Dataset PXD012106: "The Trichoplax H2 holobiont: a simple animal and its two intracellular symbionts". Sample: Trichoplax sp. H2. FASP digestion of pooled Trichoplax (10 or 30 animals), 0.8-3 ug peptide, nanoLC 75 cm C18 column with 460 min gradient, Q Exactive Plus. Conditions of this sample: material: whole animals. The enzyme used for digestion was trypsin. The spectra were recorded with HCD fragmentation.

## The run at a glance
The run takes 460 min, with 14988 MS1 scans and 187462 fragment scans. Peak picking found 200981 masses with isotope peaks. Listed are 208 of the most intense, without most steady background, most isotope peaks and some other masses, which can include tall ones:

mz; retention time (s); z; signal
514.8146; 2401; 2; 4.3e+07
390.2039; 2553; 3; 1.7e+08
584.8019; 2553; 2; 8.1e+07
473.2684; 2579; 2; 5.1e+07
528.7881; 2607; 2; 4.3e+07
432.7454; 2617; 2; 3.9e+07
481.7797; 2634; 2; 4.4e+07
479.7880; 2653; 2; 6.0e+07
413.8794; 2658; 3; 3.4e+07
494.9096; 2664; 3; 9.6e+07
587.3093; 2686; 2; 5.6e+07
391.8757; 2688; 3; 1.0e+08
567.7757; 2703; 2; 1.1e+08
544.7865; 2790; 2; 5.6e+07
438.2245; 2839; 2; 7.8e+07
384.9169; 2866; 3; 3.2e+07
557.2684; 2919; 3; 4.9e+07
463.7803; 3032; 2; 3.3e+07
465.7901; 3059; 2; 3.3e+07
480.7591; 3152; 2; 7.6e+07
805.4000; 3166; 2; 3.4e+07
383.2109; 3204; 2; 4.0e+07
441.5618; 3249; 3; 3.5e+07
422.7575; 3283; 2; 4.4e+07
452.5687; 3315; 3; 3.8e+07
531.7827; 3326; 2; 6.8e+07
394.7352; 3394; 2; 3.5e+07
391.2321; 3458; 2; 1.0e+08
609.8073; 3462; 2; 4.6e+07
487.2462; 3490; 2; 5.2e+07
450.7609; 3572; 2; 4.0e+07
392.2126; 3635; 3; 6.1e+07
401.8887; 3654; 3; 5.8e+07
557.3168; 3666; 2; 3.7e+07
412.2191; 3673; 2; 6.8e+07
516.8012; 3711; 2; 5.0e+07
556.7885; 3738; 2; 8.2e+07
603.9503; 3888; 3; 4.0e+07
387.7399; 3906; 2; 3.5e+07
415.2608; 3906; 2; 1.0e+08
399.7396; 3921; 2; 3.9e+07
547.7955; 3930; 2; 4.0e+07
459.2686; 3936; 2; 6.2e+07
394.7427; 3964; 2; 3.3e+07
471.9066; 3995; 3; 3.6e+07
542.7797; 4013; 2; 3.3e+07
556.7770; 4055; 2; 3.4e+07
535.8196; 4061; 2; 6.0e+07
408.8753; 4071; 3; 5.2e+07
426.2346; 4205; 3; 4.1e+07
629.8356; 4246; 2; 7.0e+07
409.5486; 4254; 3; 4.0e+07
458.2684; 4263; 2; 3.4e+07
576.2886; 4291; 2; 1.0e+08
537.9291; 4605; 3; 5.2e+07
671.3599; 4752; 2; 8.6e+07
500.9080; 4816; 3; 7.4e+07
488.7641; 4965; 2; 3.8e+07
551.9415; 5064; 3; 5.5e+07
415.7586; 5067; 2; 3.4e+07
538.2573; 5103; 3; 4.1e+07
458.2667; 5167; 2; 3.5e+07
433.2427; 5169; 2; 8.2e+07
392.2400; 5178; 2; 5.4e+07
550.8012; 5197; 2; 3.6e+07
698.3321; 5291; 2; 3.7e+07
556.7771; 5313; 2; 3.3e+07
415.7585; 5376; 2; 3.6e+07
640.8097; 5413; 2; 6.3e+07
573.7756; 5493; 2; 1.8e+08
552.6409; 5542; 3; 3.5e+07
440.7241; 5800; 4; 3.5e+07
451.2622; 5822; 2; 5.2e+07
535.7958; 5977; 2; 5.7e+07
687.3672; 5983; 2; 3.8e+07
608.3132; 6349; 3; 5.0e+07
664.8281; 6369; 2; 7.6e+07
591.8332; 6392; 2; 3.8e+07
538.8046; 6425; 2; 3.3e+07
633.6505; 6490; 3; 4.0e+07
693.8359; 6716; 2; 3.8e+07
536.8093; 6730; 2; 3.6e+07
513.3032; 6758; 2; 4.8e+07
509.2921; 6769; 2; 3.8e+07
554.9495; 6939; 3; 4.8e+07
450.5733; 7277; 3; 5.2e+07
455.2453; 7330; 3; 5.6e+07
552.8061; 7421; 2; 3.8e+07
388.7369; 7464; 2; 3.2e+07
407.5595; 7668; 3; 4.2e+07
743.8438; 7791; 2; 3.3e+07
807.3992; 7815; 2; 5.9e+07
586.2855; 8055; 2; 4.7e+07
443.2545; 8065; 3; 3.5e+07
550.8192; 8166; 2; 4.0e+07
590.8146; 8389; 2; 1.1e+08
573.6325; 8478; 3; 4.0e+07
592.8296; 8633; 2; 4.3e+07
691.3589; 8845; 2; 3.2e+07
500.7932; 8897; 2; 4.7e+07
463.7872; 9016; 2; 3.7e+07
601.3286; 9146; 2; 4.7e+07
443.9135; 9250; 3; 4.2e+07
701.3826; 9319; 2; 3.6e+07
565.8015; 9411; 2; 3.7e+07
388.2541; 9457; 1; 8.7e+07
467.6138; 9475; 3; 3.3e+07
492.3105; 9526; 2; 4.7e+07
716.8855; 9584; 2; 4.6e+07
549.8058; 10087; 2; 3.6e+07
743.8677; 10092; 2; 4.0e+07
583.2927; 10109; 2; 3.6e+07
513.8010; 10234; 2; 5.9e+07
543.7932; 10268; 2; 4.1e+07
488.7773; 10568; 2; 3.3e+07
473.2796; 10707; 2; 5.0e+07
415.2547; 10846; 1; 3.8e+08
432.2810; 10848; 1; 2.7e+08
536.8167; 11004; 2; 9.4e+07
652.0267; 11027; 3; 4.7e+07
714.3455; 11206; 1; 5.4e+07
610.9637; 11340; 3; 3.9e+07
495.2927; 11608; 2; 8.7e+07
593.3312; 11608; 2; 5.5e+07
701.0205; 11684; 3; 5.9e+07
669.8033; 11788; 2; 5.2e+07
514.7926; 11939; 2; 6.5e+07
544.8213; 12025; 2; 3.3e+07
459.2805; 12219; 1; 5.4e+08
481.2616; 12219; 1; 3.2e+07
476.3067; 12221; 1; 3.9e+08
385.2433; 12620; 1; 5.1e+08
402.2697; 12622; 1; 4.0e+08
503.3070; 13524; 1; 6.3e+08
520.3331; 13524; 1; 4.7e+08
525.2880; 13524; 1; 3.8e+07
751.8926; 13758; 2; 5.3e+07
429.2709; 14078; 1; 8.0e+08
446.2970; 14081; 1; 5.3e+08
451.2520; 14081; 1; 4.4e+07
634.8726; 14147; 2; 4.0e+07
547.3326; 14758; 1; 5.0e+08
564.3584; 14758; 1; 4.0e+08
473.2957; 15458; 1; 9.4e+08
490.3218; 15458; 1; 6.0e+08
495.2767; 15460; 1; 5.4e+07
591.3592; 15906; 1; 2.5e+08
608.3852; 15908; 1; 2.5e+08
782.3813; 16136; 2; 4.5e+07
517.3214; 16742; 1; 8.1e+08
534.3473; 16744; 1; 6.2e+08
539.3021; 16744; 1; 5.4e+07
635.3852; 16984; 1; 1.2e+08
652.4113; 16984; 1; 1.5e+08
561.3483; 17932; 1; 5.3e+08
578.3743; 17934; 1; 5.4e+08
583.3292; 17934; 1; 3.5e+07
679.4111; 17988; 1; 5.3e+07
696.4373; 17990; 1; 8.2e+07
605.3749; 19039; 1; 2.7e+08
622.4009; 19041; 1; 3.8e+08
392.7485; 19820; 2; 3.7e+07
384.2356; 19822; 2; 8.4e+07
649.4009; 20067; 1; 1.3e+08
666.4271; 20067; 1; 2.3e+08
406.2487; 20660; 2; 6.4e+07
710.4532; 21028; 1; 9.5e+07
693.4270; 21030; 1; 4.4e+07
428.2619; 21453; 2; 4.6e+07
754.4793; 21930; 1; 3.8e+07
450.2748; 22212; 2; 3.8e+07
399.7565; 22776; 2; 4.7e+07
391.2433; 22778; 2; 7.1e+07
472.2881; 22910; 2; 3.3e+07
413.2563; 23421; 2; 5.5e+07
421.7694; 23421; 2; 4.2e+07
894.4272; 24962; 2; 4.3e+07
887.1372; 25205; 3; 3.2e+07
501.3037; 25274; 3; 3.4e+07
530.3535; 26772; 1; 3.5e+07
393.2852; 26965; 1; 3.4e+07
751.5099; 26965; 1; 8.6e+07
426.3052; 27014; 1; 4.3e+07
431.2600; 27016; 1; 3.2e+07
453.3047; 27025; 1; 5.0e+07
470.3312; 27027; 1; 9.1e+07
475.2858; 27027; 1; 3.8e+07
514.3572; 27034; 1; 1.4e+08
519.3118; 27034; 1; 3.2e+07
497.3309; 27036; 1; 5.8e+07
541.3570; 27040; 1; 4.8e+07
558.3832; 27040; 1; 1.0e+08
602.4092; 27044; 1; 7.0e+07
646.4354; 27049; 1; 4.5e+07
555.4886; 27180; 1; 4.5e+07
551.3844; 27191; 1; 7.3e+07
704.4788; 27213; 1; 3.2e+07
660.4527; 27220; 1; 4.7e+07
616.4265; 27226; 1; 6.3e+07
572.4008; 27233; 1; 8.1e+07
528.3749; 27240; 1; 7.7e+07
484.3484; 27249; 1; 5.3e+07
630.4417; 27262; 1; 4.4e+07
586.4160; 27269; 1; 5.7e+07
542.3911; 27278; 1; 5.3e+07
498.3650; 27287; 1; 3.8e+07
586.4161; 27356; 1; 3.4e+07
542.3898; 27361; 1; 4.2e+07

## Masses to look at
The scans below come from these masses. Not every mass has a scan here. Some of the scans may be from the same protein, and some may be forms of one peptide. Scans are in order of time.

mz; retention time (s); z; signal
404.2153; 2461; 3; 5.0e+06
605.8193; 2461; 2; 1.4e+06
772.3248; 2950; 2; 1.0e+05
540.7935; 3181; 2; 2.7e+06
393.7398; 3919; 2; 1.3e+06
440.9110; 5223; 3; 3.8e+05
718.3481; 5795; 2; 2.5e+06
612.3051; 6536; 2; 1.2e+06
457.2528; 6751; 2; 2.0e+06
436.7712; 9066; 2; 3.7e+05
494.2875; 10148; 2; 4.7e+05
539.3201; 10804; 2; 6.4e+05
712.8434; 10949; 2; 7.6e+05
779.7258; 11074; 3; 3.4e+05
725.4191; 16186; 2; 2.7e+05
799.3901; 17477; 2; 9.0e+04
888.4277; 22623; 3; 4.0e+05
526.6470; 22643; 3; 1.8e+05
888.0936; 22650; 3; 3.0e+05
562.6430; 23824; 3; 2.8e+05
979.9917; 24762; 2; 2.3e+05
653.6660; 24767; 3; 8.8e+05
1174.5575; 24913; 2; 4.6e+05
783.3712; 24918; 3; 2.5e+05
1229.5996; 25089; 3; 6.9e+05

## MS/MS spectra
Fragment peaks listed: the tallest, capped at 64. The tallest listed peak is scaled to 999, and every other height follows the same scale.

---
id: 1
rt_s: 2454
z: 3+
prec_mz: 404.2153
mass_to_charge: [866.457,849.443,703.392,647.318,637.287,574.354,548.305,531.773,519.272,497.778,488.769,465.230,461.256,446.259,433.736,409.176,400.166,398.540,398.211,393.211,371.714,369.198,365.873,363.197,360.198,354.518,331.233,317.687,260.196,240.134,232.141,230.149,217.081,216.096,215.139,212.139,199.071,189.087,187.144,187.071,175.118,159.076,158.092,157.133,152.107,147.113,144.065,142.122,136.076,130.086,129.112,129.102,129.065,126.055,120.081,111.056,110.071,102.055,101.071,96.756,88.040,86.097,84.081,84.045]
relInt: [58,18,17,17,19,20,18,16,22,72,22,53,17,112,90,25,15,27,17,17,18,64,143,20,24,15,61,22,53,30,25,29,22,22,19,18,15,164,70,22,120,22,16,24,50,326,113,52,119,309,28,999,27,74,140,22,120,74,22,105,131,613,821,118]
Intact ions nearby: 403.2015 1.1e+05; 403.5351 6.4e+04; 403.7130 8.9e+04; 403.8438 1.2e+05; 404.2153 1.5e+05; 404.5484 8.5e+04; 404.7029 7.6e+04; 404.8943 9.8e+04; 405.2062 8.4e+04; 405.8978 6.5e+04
Peak identities: y1 +K (147.113), y2 +I (260.196), y3 +A (331.233), y7 (866.457), y7++ (433.736), y8++ +K (497.778), b2 +SE (217.081), y1-H2O (129.102), y1-NH3 (130.086), b2-H2O (199.071), a2 (189.087), precursor-H2O+++ (398.211), precursor-NH3+++ (398.540), imm. E-H2O (84.045), imm. K-NH3 (84.081), imm. L/I (86.097), imm. D (88.040), imm. E (102.055), imm. Y (136.076)
Sequence: SEKKYDEAIK (confidence 0.98)
Protein: N-alpha-acetyltransferase 15, NatA auxiliary subunit (TRIADDRAFT_25871, B3RYH3, Trichoplax adhaerens)

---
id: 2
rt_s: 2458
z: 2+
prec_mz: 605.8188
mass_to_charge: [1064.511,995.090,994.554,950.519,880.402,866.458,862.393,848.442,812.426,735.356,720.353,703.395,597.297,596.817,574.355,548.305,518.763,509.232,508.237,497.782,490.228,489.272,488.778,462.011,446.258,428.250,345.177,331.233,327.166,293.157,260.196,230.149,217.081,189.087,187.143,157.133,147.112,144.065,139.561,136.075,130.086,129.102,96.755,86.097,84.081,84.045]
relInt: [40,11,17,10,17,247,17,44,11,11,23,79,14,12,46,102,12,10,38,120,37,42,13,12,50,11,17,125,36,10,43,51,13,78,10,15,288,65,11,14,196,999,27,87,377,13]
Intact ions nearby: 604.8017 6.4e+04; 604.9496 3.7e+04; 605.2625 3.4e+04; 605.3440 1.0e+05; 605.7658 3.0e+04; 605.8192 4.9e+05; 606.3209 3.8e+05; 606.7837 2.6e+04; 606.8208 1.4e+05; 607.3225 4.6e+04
Same neutral mass as scan 1, at another charge and at about the same time. Shared peaks include that scan's b2, y1, y2, y3, y7 and y8++.
Peak identities: y1 +K (147.112), y2 +I (260.196), y3 +A (331.233), y7 (866.458), y8 +K (994.554), y8++ (497.782), b2 +SE (217.081), b3 +K (345.177), b7 (880.402), y1-H2O (129.102), y1-NH3 (130.086), y6-H2O (720.353), y7-H2O (848.442), y8-H2O++ (488.778), y8-NH3++ (489.272), b3-H2O (327.166), b7-H2O (862.393), a2 (189.087), precursor-H2O++ (596.817), imm. E-H2O (84.045), imm. K-NH3 (84.081), imm. L/I (86.097), imm. Y (136.075)
Sequence: SEKKYDEAIK (confidence 0.65); SEKYKDEAIK (confidence 0.30); SEKKYEDAIK (confidence 0.05)
Two adjacent residues could be the other way round.
Protein: N-alpha-acetyltransferase 15, NatA auxiliary subunit (TRIADDRAFT_25871, B3RYH3, Trichoplax adhaerens), if the peptide is right

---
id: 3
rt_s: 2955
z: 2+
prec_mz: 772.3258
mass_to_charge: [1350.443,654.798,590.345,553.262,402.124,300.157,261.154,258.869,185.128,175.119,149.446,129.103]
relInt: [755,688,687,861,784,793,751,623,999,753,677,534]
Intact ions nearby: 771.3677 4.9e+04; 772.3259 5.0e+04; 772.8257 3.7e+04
Peak identities: y1 +R (175.119), y4 +TYN (553.262), b2 +LA (185.128), b3 +D (300.157)
Sequence: LADC[Carbamidomethyl]SNQSDTYNR (confidence 0.90)
Protein: SET domain-containing protein (TRIADDRAFT_61865, B3SC73, Trichoplax adhaerens)

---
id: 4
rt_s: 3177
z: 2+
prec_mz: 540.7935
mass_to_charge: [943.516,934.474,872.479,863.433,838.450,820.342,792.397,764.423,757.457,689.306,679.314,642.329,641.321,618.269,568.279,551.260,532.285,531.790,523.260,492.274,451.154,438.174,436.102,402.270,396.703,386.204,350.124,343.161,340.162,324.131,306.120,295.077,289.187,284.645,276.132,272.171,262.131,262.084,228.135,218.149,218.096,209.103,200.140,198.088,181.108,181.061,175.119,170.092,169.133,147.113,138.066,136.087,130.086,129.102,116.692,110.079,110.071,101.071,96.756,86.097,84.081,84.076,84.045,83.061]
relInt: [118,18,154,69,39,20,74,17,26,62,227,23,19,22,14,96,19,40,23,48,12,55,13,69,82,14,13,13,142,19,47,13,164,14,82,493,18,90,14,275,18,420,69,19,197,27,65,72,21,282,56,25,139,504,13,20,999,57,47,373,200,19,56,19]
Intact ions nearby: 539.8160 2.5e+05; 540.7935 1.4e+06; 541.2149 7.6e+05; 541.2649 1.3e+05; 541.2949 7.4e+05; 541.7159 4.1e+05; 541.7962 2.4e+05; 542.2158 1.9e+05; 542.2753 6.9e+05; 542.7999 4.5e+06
Peak identities: y1 +K (147.113), y2 +A (218.149), y3 +A (289.187), y4 +L (402.270), y7 +NLQ (757.457), y8 +D (872.479), y9 +A (943.516), b2 +HA (209.103), b3 +D (324.131), b4 +N (438.174), b5 +L (551.260), b5++ (276.132), b6 +Q (679.314), b6++ (340.162), b7 +L (792.397), b7++ (396.703), b8 +A (863.433), b9 +A (934.474), y1-H2O (129.102), y1-NH3 (130.086), y2-H2O (200.140), b3-H2O (306.120), a2 (181.108), a5 (523.260), precursor-H2O++ (531.790), precursor-NH3++ (532.285), int(NL) (228.135), int(DNL) (343.161), imm. Q-NH3 (84.045), imm. K-NH3 (84.081), imm. L/I (86.097), imm. Q (101.071), imm. H (110.071)
Sequence: HADNLQLAAK (confidence 0.99)
Protein: N-alpha-acetyltransferase 15, NatA auxiliary subunit (TRIADDRAFT_25871, B3RYH3, Trichoplax adhaerens)

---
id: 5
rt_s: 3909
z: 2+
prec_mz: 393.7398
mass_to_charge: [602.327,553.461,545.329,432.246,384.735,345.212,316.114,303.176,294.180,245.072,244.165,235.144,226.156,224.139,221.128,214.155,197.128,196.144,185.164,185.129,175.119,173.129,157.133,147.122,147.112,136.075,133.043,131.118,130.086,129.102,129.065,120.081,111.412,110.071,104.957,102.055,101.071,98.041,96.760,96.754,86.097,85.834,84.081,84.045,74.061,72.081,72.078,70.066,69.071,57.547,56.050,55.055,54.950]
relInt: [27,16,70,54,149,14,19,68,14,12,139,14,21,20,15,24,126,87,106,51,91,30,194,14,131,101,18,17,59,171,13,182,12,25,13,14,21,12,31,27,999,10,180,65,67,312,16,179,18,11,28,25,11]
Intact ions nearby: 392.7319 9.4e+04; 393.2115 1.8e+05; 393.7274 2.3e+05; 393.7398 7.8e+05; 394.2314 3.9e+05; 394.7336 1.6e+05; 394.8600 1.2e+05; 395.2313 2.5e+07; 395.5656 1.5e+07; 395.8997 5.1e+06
Peak identities: y1 +K (147.112), y2 +P (244.165), y3 +T (345.212), y4 +S (432.246), y5 +L (545.329), y1-H2O (129.102), y1-NH3 (130.086), y2-H2O (226.156), b2-H2O (224.139), a1 (101.071), a2 (214.155), precursor-H2O++ (384.735), imm. P (70.066), imm. T (74.061), imm. Q-NH3 (84.045), imm. K-NH3 (84.081), imm. L/I (86.097)
Sequence: QILSTPK (confidence 0.99)
Protein: N-alpha-acetyltransferase 15, NatA auxiliary subunit (TRIADDRAFT_25871, B3RYH3, Trichoplax adhaerens)

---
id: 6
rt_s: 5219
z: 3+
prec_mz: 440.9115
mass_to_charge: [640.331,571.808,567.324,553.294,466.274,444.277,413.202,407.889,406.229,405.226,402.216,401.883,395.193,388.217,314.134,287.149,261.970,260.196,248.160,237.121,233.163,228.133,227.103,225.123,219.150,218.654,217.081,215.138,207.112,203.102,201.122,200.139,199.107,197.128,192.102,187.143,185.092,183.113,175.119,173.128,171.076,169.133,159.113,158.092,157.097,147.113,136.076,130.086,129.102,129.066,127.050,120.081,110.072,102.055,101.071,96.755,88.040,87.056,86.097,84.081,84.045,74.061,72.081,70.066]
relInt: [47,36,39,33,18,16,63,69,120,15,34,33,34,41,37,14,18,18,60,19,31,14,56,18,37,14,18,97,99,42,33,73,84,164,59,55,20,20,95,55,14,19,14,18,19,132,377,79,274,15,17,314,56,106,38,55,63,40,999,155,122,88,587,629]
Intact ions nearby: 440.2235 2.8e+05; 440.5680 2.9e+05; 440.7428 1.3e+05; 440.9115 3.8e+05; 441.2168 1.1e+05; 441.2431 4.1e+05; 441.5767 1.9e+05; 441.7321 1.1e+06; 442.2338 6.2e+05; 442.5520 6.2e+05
Peak identities: y1 +K (147.113), y1++ (74.061), y3 +YR (466.274), y4 +T (567.324), y6++ +IE (405.226), y10+++ (407.889), b2 +VP (197.128), b4 +ES (413.202), y1-H2O (129.102), y1-NH3 (130.086), b4-H2O (395.193), a2 (169.133), int(PE-CO) (199.107), int(ES) (217.081), int(PE) (227.103), int(PES) (314.134), imm. P (70.066), imm. V (72.081), imm. E-H2O (84.045), imm. K-NH3 (84.081), imm. L/I (86.097), imm. E (102.055), imm. Y (136.076)
Sequence: VPESVIETYRK (confidence 0.95)
Protein: N-alpha-acetyltransferase 15, NatA auxiliary subunit (TRIADDRAFT_25871, B3RYH3, Trichoplax adhaerens)

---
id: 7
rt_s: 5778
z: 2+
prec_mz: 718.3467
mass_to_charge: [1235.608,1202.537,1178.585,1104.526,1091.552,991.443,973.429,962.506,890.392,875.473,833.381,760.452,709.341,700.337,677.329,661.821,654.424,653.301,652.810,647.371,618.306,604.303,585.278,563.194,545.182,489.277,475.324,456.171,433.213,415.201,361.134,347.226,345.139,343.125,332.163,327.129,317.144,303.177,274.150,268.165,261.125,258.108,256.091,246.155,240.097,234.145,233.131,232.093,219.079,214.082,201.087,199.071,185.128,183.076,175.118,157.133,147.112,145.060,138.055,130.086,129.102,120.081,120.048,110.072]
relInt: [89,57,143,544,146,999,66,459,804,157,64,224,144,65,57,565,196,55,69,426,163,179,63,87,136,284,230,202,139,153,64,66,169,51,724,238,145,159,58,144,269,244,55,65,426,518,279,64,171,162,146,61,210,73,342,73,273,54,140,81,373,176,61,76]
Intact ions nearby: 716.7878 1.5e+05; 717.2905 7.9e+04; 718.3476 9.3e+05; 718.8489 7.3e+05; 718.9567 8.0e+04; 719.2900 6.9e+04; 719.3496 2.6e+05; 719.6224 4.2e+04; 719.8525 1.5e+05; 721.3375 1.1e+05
Peak identities: y1 +K (147.112), y2 +S (234.145), y3 +I (347.226), y4 +K (475.324), y6 +GD (647.371), y7 +I (760.452), y8 +D (875.473), y9 +S (962.506), y10 +E (1091.552), y11 +S (1178.585), y12 +G (1235.608), y12++ (618.306), y13++ +S (661.821), b2 +[Acetyl]-AS (201.087), b3 +G (258.108), b4 +S (345.139), b12 (1202.537), y1-H2O (129.102), y1-NH3 (130.086), y13-H2O++ (652.810), b2-H2O (183.076), b3-H2O (240.097), b4-H2O (327.129), b5-H2O (456.171), a4 (317.144), precursor-H2O++ (709.341), int(SG) (145.060), int(SGS-H2O) (214.082), int(SGS) (232.093), int(SGSE) (361.134)
Sequence: [Acetyl]-ASGSESDIGDKISK (confidence 0.99)
Protein: DUF4440 domain-containing protein (TRIADDRAFT_63785, B3RT32, Trichoplax adhaerens)

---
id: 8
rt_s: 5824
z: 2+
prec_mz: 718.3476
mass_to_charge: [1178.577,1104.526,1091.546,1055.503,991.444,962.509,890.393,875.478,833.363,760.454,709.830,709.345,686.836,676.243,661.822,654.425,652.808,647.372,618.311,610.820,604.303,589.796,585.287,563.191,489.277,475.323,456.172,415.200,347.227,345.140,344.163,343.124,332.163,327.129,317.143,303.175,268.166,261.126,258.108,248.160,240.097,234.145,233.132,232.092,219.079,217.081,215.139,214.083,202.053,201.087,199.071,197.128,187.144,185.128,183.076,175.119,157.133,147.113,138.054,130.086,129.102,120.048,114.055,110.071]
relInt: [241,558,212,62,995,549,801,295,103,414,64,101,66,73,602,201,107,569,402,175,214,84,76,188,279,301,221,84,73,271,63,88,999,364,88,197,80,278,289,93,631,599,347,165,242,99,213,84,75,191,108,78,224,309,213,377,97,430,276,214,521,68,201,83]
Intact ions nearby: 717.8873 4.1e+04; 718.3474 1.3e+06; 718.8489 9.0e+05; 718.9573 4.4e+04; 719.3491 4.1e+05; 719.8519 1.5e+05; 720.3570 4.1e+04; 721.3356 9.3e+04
Same precursor as scan 7. Shared peaks include that scan's y6, y7, y8, y9, y10, y11, y12++ and y13++.
Peak identities: y1 +K (147.113), y2 +S (234.145), y3 +I (347.227), y4 +K (475.323), y6 +GD (647.372), y7 +I (760.454), y8 +D (875.478), y9 +S (962.509), y10 +E (1091.546), y11 +S (1178.577), y11++ (589.796), y12++ +G (618.311), y13++ +S (661.822), b1 +[Acetyl]-A (114.055), b2 +S (201.087), b3 +G (258.108), b4 +S (345.140), b7 +ESD (676.243), y1-H2O (129.102), y1-NH3 (130.086), b2-H2O (183.076), b3-H2O (240.097), b4-H2O (327.129), b5-H2O (456.172), a4 (317.143), precursor-H2O++ (709.345), precursor-NH3++ (709.830), int(SE-H2O) (199.071), int(SGS-H2O) (214.083), int(SE) (217.081), int(SGS) (232.092)
Sequence: [Acetyl]-ASGSESDIGDKISK (confidence 0.99)
Protein: DUF4440 domain-containing protein (TRIADDRAFT_63785, B3RT32, Trichoplax adhaerens)

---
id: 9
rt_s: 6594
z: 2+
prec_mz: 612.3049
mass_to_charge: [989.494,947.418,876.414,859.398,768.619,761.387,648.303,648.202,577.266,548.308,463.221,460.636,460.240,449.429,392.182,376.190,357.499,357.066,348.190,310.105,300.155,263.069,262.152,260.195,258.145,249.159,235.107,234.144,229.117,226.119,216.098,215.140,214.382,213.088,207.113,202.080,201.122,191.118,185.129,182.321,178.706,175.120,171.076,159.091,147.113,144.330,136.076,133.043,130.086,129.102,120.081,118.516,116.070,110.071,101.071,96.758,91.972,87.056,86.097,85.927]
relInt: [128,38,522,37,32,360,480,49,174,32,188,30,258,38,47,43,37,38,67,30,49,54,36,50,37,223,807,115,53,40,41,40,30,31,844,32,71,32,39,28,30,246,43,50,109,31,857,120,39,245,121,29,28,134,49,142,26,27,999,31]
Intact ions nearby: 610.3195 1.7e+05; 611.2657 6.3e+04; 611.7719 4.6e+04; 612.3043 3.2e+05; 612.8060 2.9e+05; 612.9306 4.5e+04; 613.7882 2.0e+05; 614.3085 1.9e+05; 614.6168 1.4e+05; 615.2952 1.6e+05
Peak identities: y1 +R (175.120), y2 +S (262.152), y3 +N (376.190), y5 +NS (577.266), y6 +A (648.303), y8 +DI (876.414), y9 +I (989.494), b2 +AY (235.107), b3 +I (348.190), b4 +D (463.221), b7 +IAN (761.387), y8-NH3 (859.398), a2 (207.113), int(IA) (185.129), int(ID-CO) (201.122), int(NS) (202.080), int(ID) (229.117), int(DIA) (300.155), int(YID) (392.182), imm. L/I (86.097), imm. N (87.056), imm. Y (136.076)
Sequence: AYIDIANSNSR (confidence 0.99)
Protein: DUF4440 domain-containing protein (TRIADDRAFT_63785, B3RT32, Trichoplax adhaerens)

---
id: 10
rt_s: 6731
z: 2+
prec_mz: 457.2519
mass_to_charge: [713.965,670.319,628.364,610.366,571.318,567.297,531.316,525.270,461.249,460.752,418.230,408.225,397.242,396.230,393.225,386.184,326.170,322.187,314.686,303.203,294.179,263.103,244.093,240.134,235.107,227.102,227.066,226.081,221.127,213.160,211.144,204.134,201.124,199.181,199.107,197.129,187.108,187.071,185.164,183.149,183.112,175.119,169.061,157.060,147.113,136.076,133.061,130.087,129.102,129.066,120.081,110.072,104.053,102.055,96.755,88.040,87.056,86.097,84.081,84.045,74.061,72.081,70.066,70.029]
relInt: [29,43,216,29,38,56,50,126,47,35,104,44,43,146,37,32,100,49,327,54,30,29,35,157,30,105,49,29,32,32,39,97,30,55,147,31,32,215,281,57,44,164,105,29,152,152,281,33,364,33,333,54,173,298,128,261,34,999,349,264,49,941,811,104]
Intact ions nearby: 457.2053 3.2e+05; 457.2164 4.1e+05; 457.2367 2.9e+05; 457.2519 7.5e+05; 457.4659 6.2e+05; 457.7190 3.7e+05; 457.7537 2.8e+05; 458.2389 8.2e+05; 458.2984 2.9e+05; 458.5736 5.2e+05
Peak identities: y1 +K (147.113), y2 +G (204.134), y3 +V (303.203), y4 +D (418.230), y5 +I (531.316), y6 +P (628.364), y6++ (314.686), b2 +EG (187.071), y1-H2O (129.102), y1-NH3 (130.087), y2-NH3 (187.108), b2-H2O (169.061), a1 (102.055), int(PI-CO) (183.149), int(VP) (197.129), int(PI) (211.144), int(PID) (326.170), imm. P (70.066), imm. V (72.081), imm. E-H2O (84.045), imm. K-NH3 (84.081), imm. L/I (86.097), imm. D (88.040)
Sequence: EGVPIDVGK (confidence 0.99)
Protein: DUF4440 domain-containing protein (TRIADDRAFT_63785, B3RT32, Trichoplax adhaerens)

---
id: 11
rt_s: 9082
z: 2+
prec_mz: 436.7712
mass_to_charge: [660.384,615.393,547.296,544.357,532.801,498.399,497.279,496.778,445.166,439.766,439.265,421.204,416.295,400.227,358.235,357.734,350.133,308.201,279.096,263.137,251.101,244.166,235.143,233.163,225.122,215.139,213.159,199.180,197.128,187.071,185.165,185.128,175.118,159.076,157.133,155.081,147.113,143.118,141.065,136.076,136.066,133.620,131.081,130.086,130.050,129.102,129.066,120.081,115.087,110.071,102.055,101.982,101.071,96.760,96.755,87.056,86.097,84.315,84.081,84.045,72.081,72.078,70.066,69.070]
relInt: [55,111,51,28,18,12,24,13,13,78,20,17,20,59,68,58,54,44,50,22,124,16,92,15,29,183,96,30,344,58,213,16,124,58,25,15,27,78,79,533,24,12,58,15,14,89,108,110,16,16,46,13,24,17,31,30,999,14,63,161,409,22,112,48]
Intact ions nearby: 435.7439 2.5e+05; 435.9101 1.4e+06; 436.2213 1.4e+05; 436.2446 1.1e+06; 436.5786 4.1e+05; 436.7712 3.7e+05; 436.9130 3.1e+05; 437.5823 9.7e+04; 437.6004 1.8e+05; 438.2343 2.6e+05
Peak identities: y1 +R (175.118), y4 +AGP (400.227), y5 +F (547.296), y6 +I (660.384), b2 +VI (213.159), b5 +IFA (544.357), a2 (185.165), int(AG-CO) (101.071), int(AG) (129.066), int(GP) (155.081), imm. P (70.066), imm. V (72.081), imm. L/I (86.097), imm. F (120.081)
Sequence: VIIFAGPR (confidence 0.95)
Protein: Uncharacterized protein (TRIADDRAFT_57900, B3S224, Trichoplax adhaerens)

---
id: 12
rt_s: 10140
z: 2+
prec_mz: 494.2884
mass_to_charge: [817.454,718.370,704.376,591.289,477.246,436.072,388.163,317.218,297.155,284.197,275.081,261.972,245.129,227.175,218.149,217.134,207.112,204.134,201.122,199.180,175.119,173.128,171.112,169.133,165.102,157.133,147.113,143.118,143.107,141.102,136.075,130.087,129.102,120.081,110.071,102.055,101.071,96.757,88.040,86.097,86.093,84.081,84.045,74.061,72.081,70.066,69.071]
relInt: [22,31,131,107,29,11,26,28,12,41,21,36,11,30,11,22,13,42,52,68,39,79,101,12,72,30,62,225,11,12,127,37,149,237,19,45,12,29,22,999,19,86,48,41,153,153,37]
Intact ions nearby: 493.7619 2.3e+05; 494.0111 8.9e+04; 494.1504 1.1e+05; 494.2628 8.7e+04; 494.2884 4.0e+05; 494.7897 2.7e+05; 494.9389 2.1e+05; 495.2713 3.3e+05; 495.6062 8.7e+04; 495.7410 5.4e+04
Peak identities: y1 +K (147.113), y2 +G (204.134), y3 +L (317.218), y4 +C[Carbamidomethyl] (477.246), y5 +N (591.289), y6 +L (704.376), y7 +I (817.454), b2 +GL (171.112), b3 +I (284.197), y1-H2O (129.102), y1-NH3 (130.087), a2 (143.118), int(LI-CO) (199.180), int(LI) (227.175), int(NC[Carbamidomethyl]) (275.081), int(LNC[Carbamidomethyl]) (388.163), imm. K-NH3 (84.081), imm. L/I (86.097)
Sequence: GLILNC[Carbamidomethyl]LGK (confidence 0.99)
Protein: N-alpha-acetyltransferase 15, NatA auxiliary subunit (TRIADDRAFT_25871, B3RYH3, Trichoplax adhaerens)

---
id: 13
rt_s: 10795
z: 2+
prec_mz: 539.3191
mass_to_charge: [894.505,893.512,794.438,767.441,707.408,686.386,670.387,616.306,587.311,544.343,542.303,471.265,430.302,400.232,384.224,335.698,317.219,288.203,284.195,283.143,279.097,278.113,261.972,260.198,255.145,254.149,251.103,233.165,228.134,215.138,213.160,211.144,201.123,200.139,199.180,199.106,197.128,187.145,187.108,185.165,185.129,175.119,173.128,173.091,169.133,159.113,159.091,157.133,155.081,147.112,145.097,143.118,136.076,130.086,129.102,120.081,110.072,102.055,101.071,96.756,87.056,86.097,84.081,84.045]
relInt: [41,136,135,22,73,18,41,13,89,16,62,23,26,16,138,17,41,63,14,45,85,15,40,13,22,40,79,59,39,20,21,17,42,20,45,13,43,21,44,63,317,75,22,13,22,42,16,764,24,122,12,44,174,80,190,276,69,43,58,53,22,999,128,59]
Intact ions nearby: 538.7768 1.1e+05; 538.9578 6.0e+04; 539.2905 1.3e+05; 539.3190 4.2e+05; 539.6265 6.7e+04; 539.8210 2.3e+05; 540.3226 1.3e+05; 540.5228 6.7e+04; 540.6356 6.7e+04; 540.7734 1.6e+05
Peak identities: y1 +K (147.112), y2 +L (260.198), y3 +G (317.219), y4 +L (430.302), y5 +N (544.343), y6 +Y (707.408), y7 +S (794.438), y8 +V (893.512), b2 +AI (185.129), b3 +V (284.195), y1-H2O (129.102), y1-NH3 (130.086), a2 (157.133), int(VS-CO) (159.113), int(IV-CO) (185.165), int(VS) (187.108), int(NL-CO) (200.139), int(IV) (213.160), int(NL) (228.134), int(SY) (251.103), int(YN) (278.113), imm. K-NH3 (84.081), imm. L/I (86.097), imm. N (87.056), imm. Y (136.076)
Sequence: AIVSYNLGLK (confidence 0.99)
Protein: N-alpha-acetyltransferase 15, NatA auxiliary subunit (TRIADDRAFT_25871, B3RYH3, Trichoplax adhaerens)

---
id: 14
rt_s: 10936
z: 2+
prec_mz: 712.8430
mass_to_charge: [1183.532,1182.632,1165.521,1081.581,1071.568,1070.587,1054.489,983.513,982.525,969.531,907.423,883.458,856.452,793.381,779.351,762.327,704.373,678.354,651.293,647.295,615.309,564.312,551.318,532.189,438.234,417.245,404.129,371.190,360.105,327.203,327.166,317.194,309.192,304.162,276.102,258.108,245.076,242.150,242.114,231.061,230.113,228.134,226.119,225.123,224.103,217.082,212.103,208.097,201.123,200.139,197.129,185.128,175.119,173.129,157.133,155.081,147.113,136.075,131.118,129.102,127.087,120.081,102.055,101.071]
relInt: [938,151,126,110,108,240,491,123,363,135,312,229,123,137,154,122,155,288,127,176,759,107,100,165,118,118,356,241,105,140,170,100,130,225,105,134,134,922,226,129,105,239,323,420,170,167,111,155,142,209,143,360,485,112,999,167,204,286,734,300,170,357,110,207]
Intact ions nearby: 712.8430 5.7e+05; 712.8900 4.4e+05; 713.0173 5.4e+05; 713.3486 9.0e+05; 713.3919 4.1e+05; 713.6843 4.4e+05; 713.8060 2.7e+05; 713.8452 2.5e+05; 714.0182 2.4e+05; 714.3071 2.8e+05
Peak identities: y1 +R (175.119), y2 +E (304.162), y3 +I (417.245), y4 +F (564.312), y5 +N (678.354), y6 +D (793.381), y7 +N (907.423), y8 +F (1054.489), y9 +E (1183.532), b2 +LQ (242.150), b3 +E (371.190), y9-H2O (1165.521), y10-H2O++ (647.295), b2-NH3 (225.123), imm. Q (101.071), imm. E (102.055), imm. F (120.081)
Sequence: LQEFNDNFIER (confidence 0.99)
Protein: N-alpha-acetyltransferase 15, NatA auxiliary subunit (TRIADDRAFT_25871, B3RYH3, Trichoplax adhaerens)
Probable co-eluting peptide: GPSLTIQIPQENK (2+, m/z 712.89): y1 (147.113), b2 (155.081), b3 (242.114), y5 (615.309), y7 (856.452), y8 (969.531), y9 (1070.587)

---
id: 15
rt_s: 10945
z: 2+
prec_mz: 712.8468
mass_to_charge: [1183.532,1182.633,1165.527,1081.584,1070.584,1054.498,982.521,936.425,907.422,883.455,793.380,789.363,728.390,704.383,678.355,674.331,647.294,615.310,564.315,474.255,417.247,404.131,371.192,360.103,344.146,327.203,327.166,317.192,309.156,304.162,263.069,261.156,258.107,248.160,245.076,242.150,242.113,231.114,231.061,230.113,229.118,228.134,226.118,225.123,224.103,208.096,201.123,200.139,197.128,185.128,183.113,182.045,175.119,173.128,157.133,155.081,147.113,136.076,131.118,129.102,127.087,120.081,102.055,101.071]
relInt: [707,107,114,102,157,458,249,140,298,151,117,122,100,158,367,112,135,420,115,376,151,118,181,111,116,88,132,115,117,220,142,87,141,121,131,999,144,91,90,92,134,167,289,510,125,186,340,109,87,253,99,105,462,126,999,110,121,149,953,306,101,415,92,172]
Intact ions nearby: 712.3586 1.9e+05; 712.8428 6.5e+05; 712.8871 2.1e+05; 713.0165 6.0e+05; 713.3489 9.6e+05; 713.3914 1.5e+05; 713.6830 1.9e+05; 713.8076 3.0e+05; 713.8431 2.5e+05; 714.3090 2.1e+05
The same precursor as scan 14 and at about the same time. Shared peaks include that scan's y2, y3, y4, y5, y6, y7, y8 and y9.
Peak identities: y1 +R (175.119), y2 +E (304.162), y3 +I (417.247), y4 +F (564.315), y5 +N (678.355), y6 +D (793.380), y7 +N (907.422), y8 +F (1054.498), y9 +E (1183.532), b2 +LQ (242.150), b3 +E (371.192), y9-H2O (1165.527), y10-H2O++ (647.294), b2-NH3 (225.123), imm. Q (101.071), imm. E (102.055), imm. F (120.081)
Sequence: LQEFNDNFIER (confidence 0.99)
Protein: N-alpha-acetyltransferase 15, NatA auxiliary subunit (TRIADDRAFT_25871, B3RYH3, Trichoplax adhaerens)
Probable co-eluting peptide: GPSLTIQIPQENK (2+, m/z 712.89): y1 (147.113), b2 (155.081), b3 (242.113), y2 (261.156), y5 (615.310), y6 (728.390), y9 (1070.584)

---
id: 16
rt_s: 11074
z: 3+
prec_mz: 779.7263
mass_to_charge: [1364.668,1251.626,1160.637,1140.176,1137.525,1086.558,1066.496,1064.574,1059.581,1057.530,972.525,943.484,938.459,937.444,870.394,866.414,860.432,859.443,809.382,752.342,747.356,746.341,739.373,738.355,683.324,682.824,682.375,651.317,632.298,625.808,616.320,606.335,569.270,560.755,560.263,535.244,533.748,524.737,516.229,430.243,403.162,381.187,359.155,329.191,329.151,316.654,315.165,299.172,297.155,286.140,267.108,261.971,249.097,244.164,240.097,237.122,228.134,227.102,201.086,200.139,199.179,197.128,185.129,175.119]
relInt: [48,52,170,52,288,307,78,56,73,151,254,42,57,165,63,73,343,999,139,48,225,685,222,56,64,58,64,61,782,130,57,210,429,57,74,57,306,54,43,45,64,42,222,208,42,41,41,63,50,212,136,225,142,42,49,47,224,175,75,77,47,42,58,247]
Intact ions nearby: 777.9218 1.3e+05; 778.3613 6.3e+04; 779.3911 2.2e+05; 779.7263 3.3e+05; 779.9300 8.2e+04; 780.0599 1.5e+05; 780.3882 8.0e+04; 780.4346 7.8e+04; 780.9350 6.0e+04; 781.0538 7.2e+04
Peak identities: y1 +R (175.119), y5 (535.244), y6 +P (632.298), y6++ (316.654), y7 +N (746.341), y8 +L (859.443), y9 +I (972.525), y10 +N (1086.558), b3 +NSI (315.165), b6 +AHQ (651.317), b7 +S (738.355), b8 +A (809.382), b9 +G (866.414), b10 +A (937.444), b11 +E (1066.496), b11++ (533.748), b12 +A (1137.525), b12++ (569.270), b13++ +L (625.808), b14 +N (1364.668), b14++ (682.824), b15++ +I (739.373), b3-H2O (297.155), b11-H2O++ (524.737), b12-H2O++ (560.263), b12-NH3++ (560.755), int(IA) (185.129), int(LN-CO) (200.139), int(AE) (201.086), int(LN) (228.134), int(ALN) (299.172), b14++ isotope (683.324)
Sequence: NSIAHQSAGAEALNILNPSASDR as its M+1 isotope (confidence 0.99)
Protein: N-alpha-acetyltransferase 15, NatA auxiliary subunit (TRIADDRAFT_25871, B3RYH3, Trichoplax adhaerens)

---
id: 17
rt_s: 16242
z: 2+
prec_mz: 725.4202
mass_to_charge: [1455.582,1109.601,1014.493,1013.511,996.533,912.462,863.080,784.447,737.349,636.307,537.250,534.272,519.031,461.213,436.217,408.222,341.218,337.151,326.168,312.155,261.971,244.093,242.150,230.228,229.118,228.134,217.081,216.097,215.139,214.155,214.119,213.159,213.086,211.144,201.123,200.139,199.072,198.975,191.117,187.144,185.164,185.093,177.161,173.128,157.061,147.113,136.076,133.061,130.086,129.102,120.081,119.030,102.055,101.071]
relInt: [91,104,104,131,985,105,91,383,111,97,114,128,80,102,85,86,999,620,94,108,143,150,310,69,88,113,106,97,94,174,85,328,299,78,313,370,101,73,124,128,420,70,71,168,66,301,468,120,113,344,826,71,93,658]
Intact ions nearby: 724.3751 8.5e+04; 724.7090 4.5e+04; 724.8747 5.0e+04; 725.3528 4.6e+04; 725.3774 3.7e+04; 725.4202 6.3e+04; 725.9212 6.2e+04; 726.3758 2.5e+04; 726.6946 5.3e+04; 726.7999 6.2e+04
Peak identities: y1 +K (147.113), y7 (784.447), y9 +PD (996.533), b2 +LV (213.159), b3 +Q (341.218), y1-H2O (129.102), y1-NH3 (130.086), a2 (185.164), int(IPD) (326.168), imm. Q (101.071)
Sequence: LVQIPDPLDQAIK (confidence 0.90)
Protein: N-alpha-acetyltransferase 15, NatA auxiliary subunit (TRIADDRAFT_25871, B3RYH3, Trichoplax adhaerens)

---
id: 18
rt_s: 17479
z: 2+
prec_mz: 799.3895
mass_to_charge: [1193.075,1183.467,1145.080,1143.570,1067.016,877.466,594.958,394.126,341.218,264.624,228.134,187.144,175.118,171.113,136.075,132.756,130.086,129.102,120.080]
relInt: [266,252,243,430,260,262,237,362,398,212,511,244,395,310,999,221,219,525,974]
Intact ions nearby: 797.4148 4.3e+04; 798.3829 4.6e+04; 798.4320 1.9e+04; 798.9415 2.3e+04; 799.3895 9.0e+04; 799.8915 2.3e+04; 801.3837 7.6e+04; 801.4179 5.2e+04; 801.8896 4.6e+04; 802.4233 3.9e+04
Peak identities: no ion series assigned
Sequence: no reliable match

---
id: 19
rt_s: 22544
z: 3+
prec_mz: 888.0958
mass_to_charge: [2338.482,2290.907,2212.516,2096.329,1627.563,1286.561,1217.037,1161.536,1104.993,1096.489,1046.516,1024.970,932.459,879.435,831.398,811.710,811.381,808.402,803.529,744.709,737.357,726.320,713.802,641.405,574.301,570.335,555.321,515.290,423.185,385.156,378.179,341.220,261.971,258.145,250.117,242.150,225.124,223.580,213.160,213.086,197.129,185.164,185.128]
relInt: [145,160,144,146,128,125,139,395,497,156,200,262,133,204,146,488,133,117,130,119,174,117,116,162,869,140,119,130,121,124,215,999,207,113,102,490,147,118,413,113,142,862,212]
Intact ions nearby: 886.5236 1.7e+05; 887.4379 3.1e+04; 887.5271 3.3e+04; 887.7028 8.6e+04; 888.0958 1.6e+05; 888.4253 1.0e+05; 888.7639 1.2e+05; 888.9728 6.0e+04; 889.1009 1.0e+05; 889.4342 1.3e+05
Peak identities: y3 +C[Carbamidomethyl]AK (378.179), y5 +PV (574.301), y9 (1046.516), y14++ (831.398), y17++ +C[Carbamidomethyl]NL (1024.970), y18++ +C[Carbamidomethyl] (1104.993), y19++ +L (1161.536), b2 +VL (213.160), b3 +Q (341.220), y15-NH3++ (879.435), y18-NH3++ (1096.489), y20-NH3++ (1217.037), a2 (185.164), int(PV) (197.129), int(LQ) (242.150)
Sequence: VLQLC[Carbamidomethyl]C[Carbamidomethyl]NLSYDHIETELPVC[Carbamidomethyl]AK (confidence 0.90)
Protein: N-alpha-acetyltransferase 15, NatA auxiliary subunit (TRIADDRAFT_25871, B3RYH3, Trichoplax adhaerens)

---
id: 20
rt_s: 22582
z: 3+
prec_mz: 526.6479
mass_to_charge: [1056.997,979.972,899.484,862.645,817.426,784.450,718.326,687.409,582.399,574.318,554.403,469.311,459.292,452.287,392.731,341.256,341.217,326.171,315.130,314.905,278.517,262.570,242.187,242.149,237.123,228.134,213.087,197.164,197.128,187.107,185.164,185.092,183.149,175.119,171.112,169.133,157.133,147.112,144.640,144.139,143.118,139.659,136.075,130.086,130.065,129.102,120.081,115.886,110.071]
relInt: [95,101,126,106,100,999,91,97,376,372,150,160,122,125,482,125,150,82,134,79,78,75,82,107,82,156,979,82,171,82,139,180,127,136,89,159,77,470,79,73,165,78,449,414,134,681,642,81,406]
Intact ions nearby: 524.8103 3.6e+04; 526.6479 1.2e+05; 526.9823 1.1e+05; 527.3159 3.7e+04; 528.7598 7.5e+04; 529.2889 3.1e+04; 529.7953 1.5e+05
Against scan 17, the neutral mass is about 128.10 Da heavier. The peaks in common include scan 17's y1 and y7. Moved by the same mass: scan 17's b2 to 341.256 (b3 here), b3 to 469.311 (b4 here).
Peak identities: y1 +K (147.112), y4 +QAI (459.292), y5 +D (574.318), y6 +L (687.409), y7 +P (784.450), y7++ (392.731), y8 +D (899.484), b2 +KL (242.187), b3 +V (341.256), b4 +Q (469.311), b5 +I (582.399), y1-H2O (129.102), y1-NH3 (130.086), b4-NH3 (452.287), a5 (554.403), int(DQA) (315.130), int(IPD) (326.171), int(LVQ) (341.217)
Sequence: KLVQIPDPLDQAIK (confidence 0.99)
Protein: N-alpha-acetyltransferase 15, NatA auxiliary subunit (TRIADDRAFT_25871, B3RYH3, Trichoplax adhaerens)

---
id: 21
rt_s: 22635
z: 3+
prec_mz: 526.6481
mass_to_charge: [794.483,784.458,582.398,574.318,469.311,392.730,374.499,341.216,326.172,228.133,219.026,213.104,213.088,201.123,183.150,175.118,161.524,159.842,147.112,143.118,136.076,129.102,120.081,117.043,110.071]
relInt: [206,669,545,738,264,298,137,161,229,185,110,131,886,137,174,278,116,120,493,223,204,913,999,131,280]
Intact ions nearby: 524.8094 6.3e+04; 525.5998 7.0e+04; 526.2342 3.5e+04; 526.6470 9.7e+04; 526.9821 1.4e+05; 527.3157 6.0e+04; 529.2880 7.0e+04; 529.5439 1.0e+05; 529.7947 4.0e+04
The same precursor as scan 20. Shared peaks include scan 20's b4, b5, y1, y5, y7 and y7++.
Peak identities: y1 +K (147.112), y5 (574.318), y7 +PL (784.458), y7++ (392.730), b4 (469.311), b5 +I (582.398), b7 +PD (794.483), y1-H2O (129.102), int(IPD) (326.172), int(LVQ) (341.216)
Sequence: KLVQIPDPLDQAIK (confidence 0.90)
Protein: N-alpha-acetyltransferase 15, NatA auxiliary subunit (TRIADDRAFT_25871, B3RYH3, Trichoplax adhaerens)

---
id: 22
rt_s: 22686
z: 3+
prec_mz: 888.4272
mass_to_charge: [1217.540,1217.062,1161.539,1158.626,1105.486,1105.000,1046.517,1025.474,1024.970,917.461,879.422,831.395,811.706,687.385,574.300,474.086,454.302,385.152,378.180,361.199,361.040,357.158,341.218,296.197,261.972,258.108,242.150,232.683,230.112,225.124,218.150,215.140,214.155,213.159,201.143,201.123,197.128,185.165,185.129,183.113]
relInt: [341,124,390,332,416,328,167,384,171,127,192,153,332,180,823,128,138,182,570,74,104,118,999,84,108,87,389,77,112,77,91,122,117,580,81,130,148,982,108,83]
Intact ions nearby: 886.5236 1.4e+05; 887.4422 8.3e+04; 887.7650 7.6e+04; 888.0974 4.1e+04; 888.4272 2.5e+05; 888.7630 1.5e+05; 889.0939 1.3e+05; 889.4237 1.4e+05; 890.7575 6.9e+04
Peak identities: y2 +AK (218.150), y3 +C[Carbamidomethyl] (378.180), y5 +PV (574.300), y6 +L (687.385), y9 +ETE (1046.517), y14++ (831.395), y17++ +C[Carbamidomethyl]NL (1024.970), y19++ +LC[Carbamidomethyl] (1161.539), b2 +VL (213.159), b3 +Q (341.218), b4 +L (454.302), y2-NH3 (201.123), y15-NH3++ (879.422), a2 (185.165), int(PV) (197.128), int(LQ-CO) (214.155), int(LQ) (242.150), int(PVC[Carbamidomethyl]) (357.158), y17++ isotope (1025.474)
Sequence: VLQLC[Carbamidomethyl]C[Carbamidomethyl]NLSYDHIETELPVC[Carbamidomethyl]AK as its M+1 isotope (confidence 0.98)
Protein: N-alpha-acetyltransferase 15, NatA auxiliary subunit (TRIADDRAFT_25871, B3RYH3, Trichoplax adhaerens)

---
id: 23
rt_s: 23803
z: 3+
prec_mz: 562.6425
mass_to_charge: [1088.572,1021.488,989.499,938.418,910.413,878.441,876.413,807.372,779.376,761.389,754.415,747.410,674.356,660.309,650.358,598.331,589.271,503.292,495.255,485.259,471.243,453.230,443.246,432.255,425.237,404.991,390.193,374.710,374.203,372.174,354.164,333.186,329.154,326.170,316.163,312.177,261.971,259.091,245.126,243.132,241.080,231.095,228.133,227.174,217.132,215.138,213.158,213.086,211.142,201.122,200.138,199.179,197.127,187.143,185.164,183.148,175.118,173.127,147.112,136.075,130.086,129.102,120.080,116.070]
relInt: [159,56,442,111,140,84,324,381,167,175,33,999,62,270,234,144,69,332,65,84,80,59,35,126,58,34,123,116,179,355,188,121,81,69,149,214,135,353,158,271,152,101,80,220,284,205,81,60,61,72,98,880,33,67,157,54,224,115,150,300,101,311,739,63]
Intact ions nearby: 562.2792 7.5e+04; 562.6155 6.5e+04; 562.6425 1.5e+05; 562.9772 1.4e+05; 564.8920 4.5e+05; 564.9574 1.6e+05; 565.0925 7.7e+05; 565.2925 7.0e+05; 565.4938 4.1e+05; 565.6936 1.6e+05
Peak identities: y1 +K (147.112), y5 (598.331), y6 +Y (761.389), y7 +D (876.413), y8 +L (989.499), y8++ (495.255), b2 +II (227.174), b4 +EE (485.259), b9 (1088.572), y1-H2O (129.102), y1-NH3 (130.086), a2 (199.179), int(IEE-H2O) (354.164), int(IEE) (372.174), int(EELV) (471.243), imm. Y (136.075)
Sequence: IIEELVLDYSHNLK (confidence 0.99)
Protein: N-alpha-acetyltransferase 15, NatA auxiliary subunit (TRIADDRAFT_25871, B3RYH3, Trichoplax adhaerens)
Probable co-eluting peptide: GRDPYAFMPFAVGTR (3+, m/z 562.28): y1 (175.118), b3 (329.154), y3 (333.186), y4 (432.255), y5 (503.292), b5 (589.271), y6 (650.358), b6 (660.309), y7 (747.410), b7 (807.372), b8 (938.418)

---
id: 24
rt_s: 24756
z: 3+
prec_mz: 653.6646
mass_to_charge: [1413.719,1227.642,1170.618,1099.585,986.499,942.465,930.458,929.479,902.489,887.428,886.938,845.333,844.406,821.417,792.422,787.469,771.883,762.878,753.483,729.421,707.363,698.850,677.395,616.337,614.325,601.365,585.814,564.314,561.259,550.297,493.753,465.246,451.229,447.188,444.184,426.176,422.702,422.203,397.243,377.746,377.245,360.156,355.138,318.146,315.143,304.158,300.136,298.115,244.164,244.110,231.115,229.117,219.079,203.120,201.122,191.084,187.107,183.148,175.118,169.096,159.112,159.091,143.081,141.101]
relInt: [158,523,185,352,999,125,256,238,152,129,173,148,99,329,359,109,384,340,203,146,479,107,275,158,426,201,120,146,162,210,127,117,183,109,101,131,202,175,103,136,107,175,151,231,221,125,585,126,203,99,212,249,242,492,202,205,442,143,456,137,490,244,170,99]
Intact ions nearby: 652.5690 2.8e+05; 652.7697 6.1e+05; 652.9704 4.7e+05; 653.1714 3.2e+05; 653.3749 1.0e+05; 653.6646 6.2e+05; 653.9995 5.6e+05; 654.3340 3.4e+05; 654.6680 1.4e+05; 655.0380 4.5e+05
Peak identities: y1 +R (175.118), y2 +E (304.158), y3 +F (451.229), y4 +L (564.314), y5 +L (677.395), y6 +D (792.422), y7 +H (929.479), y7++ (465.246), y8 +G (986.499), y8++ (493.753), y9 +I (1099.585), y9++ (550.297), y10 +A (1170.618), y10++ (585.814), y11 +G (1227.642), y11++ (614.325), y12 +W (1413.719), y12++ (707.363), y13++ +E (771.883), y14++ +V (821.417), y15++ +M (886.938), y16++ +S (930.458), b2 +VS (187.107), b3 +M (318.146), y12-NH3++ (698.850), y13-H2O++ (762.878), b2-H2O (169.096), b3-H2O (300.136), a2 (159.112), int(SM-CO) (191.084), int(VE-CO) (201.122), int(MV-CO) (203.120), int(SM) (219.079), int(VE) (229.117), int(MV) (231.115), int(WGA) (315.143), int(MVE) (360.156), int(EWGA) (444.184), int(SMVE) (447.188), imm. W (159.091)
Sequence: VSMVEWGAIGHDLLFER (confidence 0.99)
Protein: DUF4440 domain-containing protein (TRIADDRAFT_63785, B3RT32, Trichoplax adhaerens)

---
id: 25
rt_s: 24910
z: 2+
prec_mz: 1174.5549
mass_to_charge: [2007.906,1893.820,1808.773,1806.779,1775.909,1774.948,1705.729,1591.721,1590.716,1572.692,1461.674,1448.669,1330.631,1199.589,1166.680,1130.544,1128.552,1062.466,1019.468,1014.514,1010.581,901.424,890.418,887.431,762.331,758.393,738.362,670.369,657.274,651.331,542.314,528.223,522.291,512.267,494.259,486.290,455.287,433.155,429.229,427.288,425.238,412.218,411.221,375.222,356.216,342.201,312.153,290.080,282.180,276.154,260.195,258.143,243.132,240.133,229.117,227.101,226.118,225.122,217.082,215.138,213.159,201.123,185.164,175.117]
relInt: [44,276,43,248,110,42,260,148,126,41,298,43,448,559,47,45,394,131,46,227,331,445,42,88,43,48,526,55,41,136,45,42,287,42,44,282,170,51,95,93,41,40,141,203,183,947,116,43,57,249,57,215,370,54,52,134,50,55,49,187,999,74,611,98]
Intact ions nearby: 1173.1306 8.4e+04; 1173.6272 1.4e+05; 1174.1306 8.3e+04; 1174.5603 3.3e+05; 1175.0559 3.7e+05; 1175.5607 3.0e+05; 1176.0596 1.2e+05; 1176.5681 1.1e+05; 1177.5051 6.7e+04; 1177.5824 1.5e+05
Peak identities: y2 +EK (276.154), y3 +V (375.222), y4 +F (522.291), y5 +E (651.331), y6 +S (738.362), y7 +Y (901.424), y8 +L (1014.514), y9 +N (1128.552), y10 +A (1199.589), y11 +M (1330.631), y12 +M (1461.674), y13 +E (1590.716), y14 +D (1705.729), y15 +T (1806.779), y16 +S (1893.820), b2 +VL (213.159), b3 +E (342.201), b4 +L (455.287), b5 +S (542.314), b7 +TD (758.393), b8 +E (887.431), y2-H2O (258.143), y13-H2O (1572.692), a2 (185.164), a4 (427.288), int(LS) (201.123), int(LE-CO) (215.138), int(TD) (217.082), int(LE-H2O) (225.122), int(VE) (229.117), int(LE) (243.132), int(LEL) (356.216), int(STDE) (433.155), y13 isotope (1591.721)
Sequence: VLELSTDEMMANLYSEFVEK (confidence 0.99)
Protein: N-alpha-acetyltransferase 15, NatA auxiliary subunit (TRIADDRAFT_25871, B3RYH3, Trichoplax adhaerens)

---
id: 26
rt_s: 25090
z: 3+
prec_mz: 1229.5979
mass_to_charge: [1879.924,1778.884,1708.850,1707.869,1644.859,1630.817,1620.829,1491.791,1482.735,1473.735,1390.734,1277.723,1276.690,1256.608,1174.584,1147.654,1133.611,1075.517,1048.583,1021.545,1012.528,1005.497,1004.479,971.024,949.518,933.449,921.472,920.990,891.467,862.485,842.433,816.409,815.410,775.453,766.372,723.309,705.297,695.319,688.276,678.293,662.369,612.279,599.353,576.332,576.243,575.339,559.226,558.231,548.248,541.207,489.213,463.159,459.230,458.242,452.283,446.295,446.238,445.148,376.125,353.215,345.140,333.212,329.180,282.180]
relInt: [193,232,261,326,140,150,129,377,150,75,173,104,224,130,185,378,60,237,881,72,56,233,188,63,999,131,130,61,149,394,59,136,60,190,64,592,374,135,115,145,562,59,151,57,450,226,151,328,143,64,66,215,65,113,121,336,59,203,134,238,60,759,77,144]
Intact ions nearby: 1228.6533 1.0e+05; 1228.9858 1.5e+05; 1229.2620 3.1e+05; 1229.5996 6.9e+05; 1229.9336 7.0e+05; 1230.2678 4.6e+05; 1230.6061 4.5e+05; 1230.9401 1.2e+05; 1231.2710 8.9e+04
Peak identities: y3 +SVK (333.212), y4 +L (446.295), y5 +E (575.339), y6 +S (662.369), y7 +L (775.453), y8 +S (862.485), y9 +S (949.518), y10 +V (1048.583), y11 +V (1147.654), y12 +E (1276.690), y13 +N (1390.734), y14 +T (1491.791), y15 +E (1620.829), y16 +S (1707.869), y17 +A (1778.884), y18 +T (1879.924), y23++ (1256.608), b4 (463.159), b5 +L (576.243), b6 +F (723.309), b8 +PL (933.449), b9 +A (1004.479), b10 +A (1075.517), b11 +V (1174.584), y28-NH3++ (1473.735), b4-H2O (445.148), b5-H2O (558.231), b6-H2O (705.297), a5 (548.248), a6 (695.319), int(PLA) (282.180), int(SQL) (329.180), int(ETN) (345.140), int(PLAA) (353.215), int(C[Carbamidomethyl]SQ) (376.125), int(AVFQ) (446.238), int(PLAAV) (452.283), int(C[Carbamidomethyl]SQL) (489.213), int(PLAAVF) (599.353)
Sequence: SC[Carbamidomethyl]SQLFPLAAVFQDNQTASETNEVVSSLSELSVK as its M+1 isotope (confidence 0.40); SC[Carbamidomethyl]SQLFPLAAVFQDN[Deamidated]QTASETNEVVSSLSELSVK (confidence 0.35); SC[Carbamidomethyl]SQLFPLAAVFQ[Deamidated]DNQTASETNEVVSSLSELSVK (confidence 0.15); SC[Carbamidomethyl]SQLFPLAAVFQDNQ[Deamidated]TASETNEVVSSLSELSVK (confidence 0.05)
The extra dalton could be deamidation or an isotope peak.
Protein: N-alpha-acetyltransferase 15, NatA auxiliary subunit (TRIADDRAFT_25871, B3RYH3, Trichoplax adhaerens)

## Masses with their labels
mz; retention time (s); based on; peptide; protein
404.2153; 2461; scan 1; SEKKYDEAIK; N-alpha-acetyltransferase 15, NatA auxiliary subunit (B3RYH3)
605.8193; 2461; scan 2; SEKKYDEAIK (uncertain); N-alpha-acetyltransferase 15, NatA auxiliary subunit (B3RYH3), if the peptide is right
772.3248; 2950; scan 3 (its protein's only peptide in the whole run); LADC[Carbamidomethyl]SNQSDTYNR; SET domain-containing protein (B3SC73) (rests on one peptide)
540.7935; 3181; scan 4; HADNLQLAAK; N-alpha-acetyltransferase 15, NatA auxiliary subunit (B3RYH3)
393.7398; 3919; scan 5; QILSTPK; N-alpha-acetyltransferase 15, NatA auxiliary subunit (B3RYH3)
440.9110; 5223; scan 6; VPESVIETYRK; N-alpha-acetyltransferase 15, NatA auxiliary subunit (B3RYH3)
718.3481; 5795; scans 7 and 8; [Acetyl]-ASGSESDIGDKISK; DUF4440 domain-containing protein (B3RT32)
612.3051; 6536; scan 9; AYIDIANSNSR; DUF4440 domain-containing protein (B3RT32)
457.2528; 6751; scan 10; EGVPIDVGK; DUF4440 domain-containing protein (B3RT32)
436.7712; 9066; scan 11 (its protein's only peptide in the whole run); VIIFAGPR; Uncharacterized protein (B3S224) (rests on one peptide)
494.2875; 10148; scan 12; GLILNC[Carbamidomethyl]LGK; N-alpha-acetyltransferase 15, NatA auxiliary subunit (B3RYH3)
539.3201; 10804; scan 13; AIVSYNLGLK; N-alpha-acetyltransferase 15, NatA auxiliary subunit (B3RYH3)
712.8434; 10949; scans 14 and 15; LQEFNDNFIER; N-alpha-acetyltransferase 15, NatA auxiliary subunit (B3RYH3)
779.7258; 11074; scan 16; NSIAHQSAGAEALNILNPSASDR as its M+1 isotope; N-alpha-acetyltransferase 15, NatA auxiliary subunit (B3RYH3)
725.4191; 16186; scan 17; LVQIPDPLDQAIK; N-alpha-acetyltransferase 15, NatA auxiliary subunit (B3RYH3)
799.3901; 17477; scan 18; not assigned; -
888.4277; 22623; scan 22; VLQLC[Carbamidomethyl]C[Carbamidomethyl]NLSYDHIETELPVC[Carbamidomethyl]AK as its M+1 isotope; N-alpha-acetyltransferase 15, NatA auxiliary subunit (B3RYH3)
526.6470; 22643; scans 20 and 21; KLVQIPDPLDQAIK; N-alpha-acetyltransferase 15, NatA auxiliary subunit (B3RYH3)
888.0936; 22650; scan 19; VLQLC[Carbamidomethyl]C[Carbamidomethyl]NLSYDHIETELPVC[Carbamidomethyl]AK; N-alpha-acetyltransferase 15, NatA auxiliary subunit (B3RYH3)
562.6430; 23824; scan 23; IIEELVLDYSHNLK; N-alpha-acetyltransferase 15, NatA auxiliary subunit (B3RYH3)
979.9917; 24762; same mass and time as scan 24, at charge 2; VSMVEWGAIGHDLLFER; DUF4440 domain-containing protein (B3RT32)
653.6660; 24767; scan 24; VSMVEWGAIGHDLLFER; DUF4440 domain-containing protein (B3RT32)
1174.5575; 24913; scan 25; VLELSTDEMMANLYSEFVEK; N-alpha-acetyltransferase 15, NatA auxiliary subunit (B3RYH3)
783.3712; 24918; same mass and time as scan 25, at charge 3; VLELSTDEMMANLYSEFVEK; N-alpha-acetyltransferase 15, NatA auxiliary subunit (B3RYH3)
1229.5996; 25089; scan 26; SC[Carbamidomethyl]SQLFPLAAVFQDNQTASETNEVVSSLSELSVK as its M+1 isotope (uncertain); N-alpha-acetyltransferase 15, NatA auxiliary subunit (B3RYH3)

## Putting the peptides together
- Scans 1, 4, 5, 6, 12, 13, 14, 15, 16, 17, 19, 20, 21, 22, 23, 25 and 26: 14 peptides of N-alpha-acetyltransferase 15, NatA auxiliary subunit (TRIADDRAFT_25871, B3RYH3, Trichoplax adhaerens). These scans cover residues 34-40, 52-60, 91-100, 228-237, 264-283, 338-351, 416-425, 633-646, 733-743, 746-790 and 803-847 of its 847 residues. Scan 2 may belong here too.
- Scans 7, 8, 9, 10 and 24: 4 peptides of DUF4440 domain-containing protein (TRIADDRAFT_63785, B3RT32, Trichoplax adhaerens). These scans cover residues 2-15, 73-89, 98-106 and 120-130 of its 134 residues.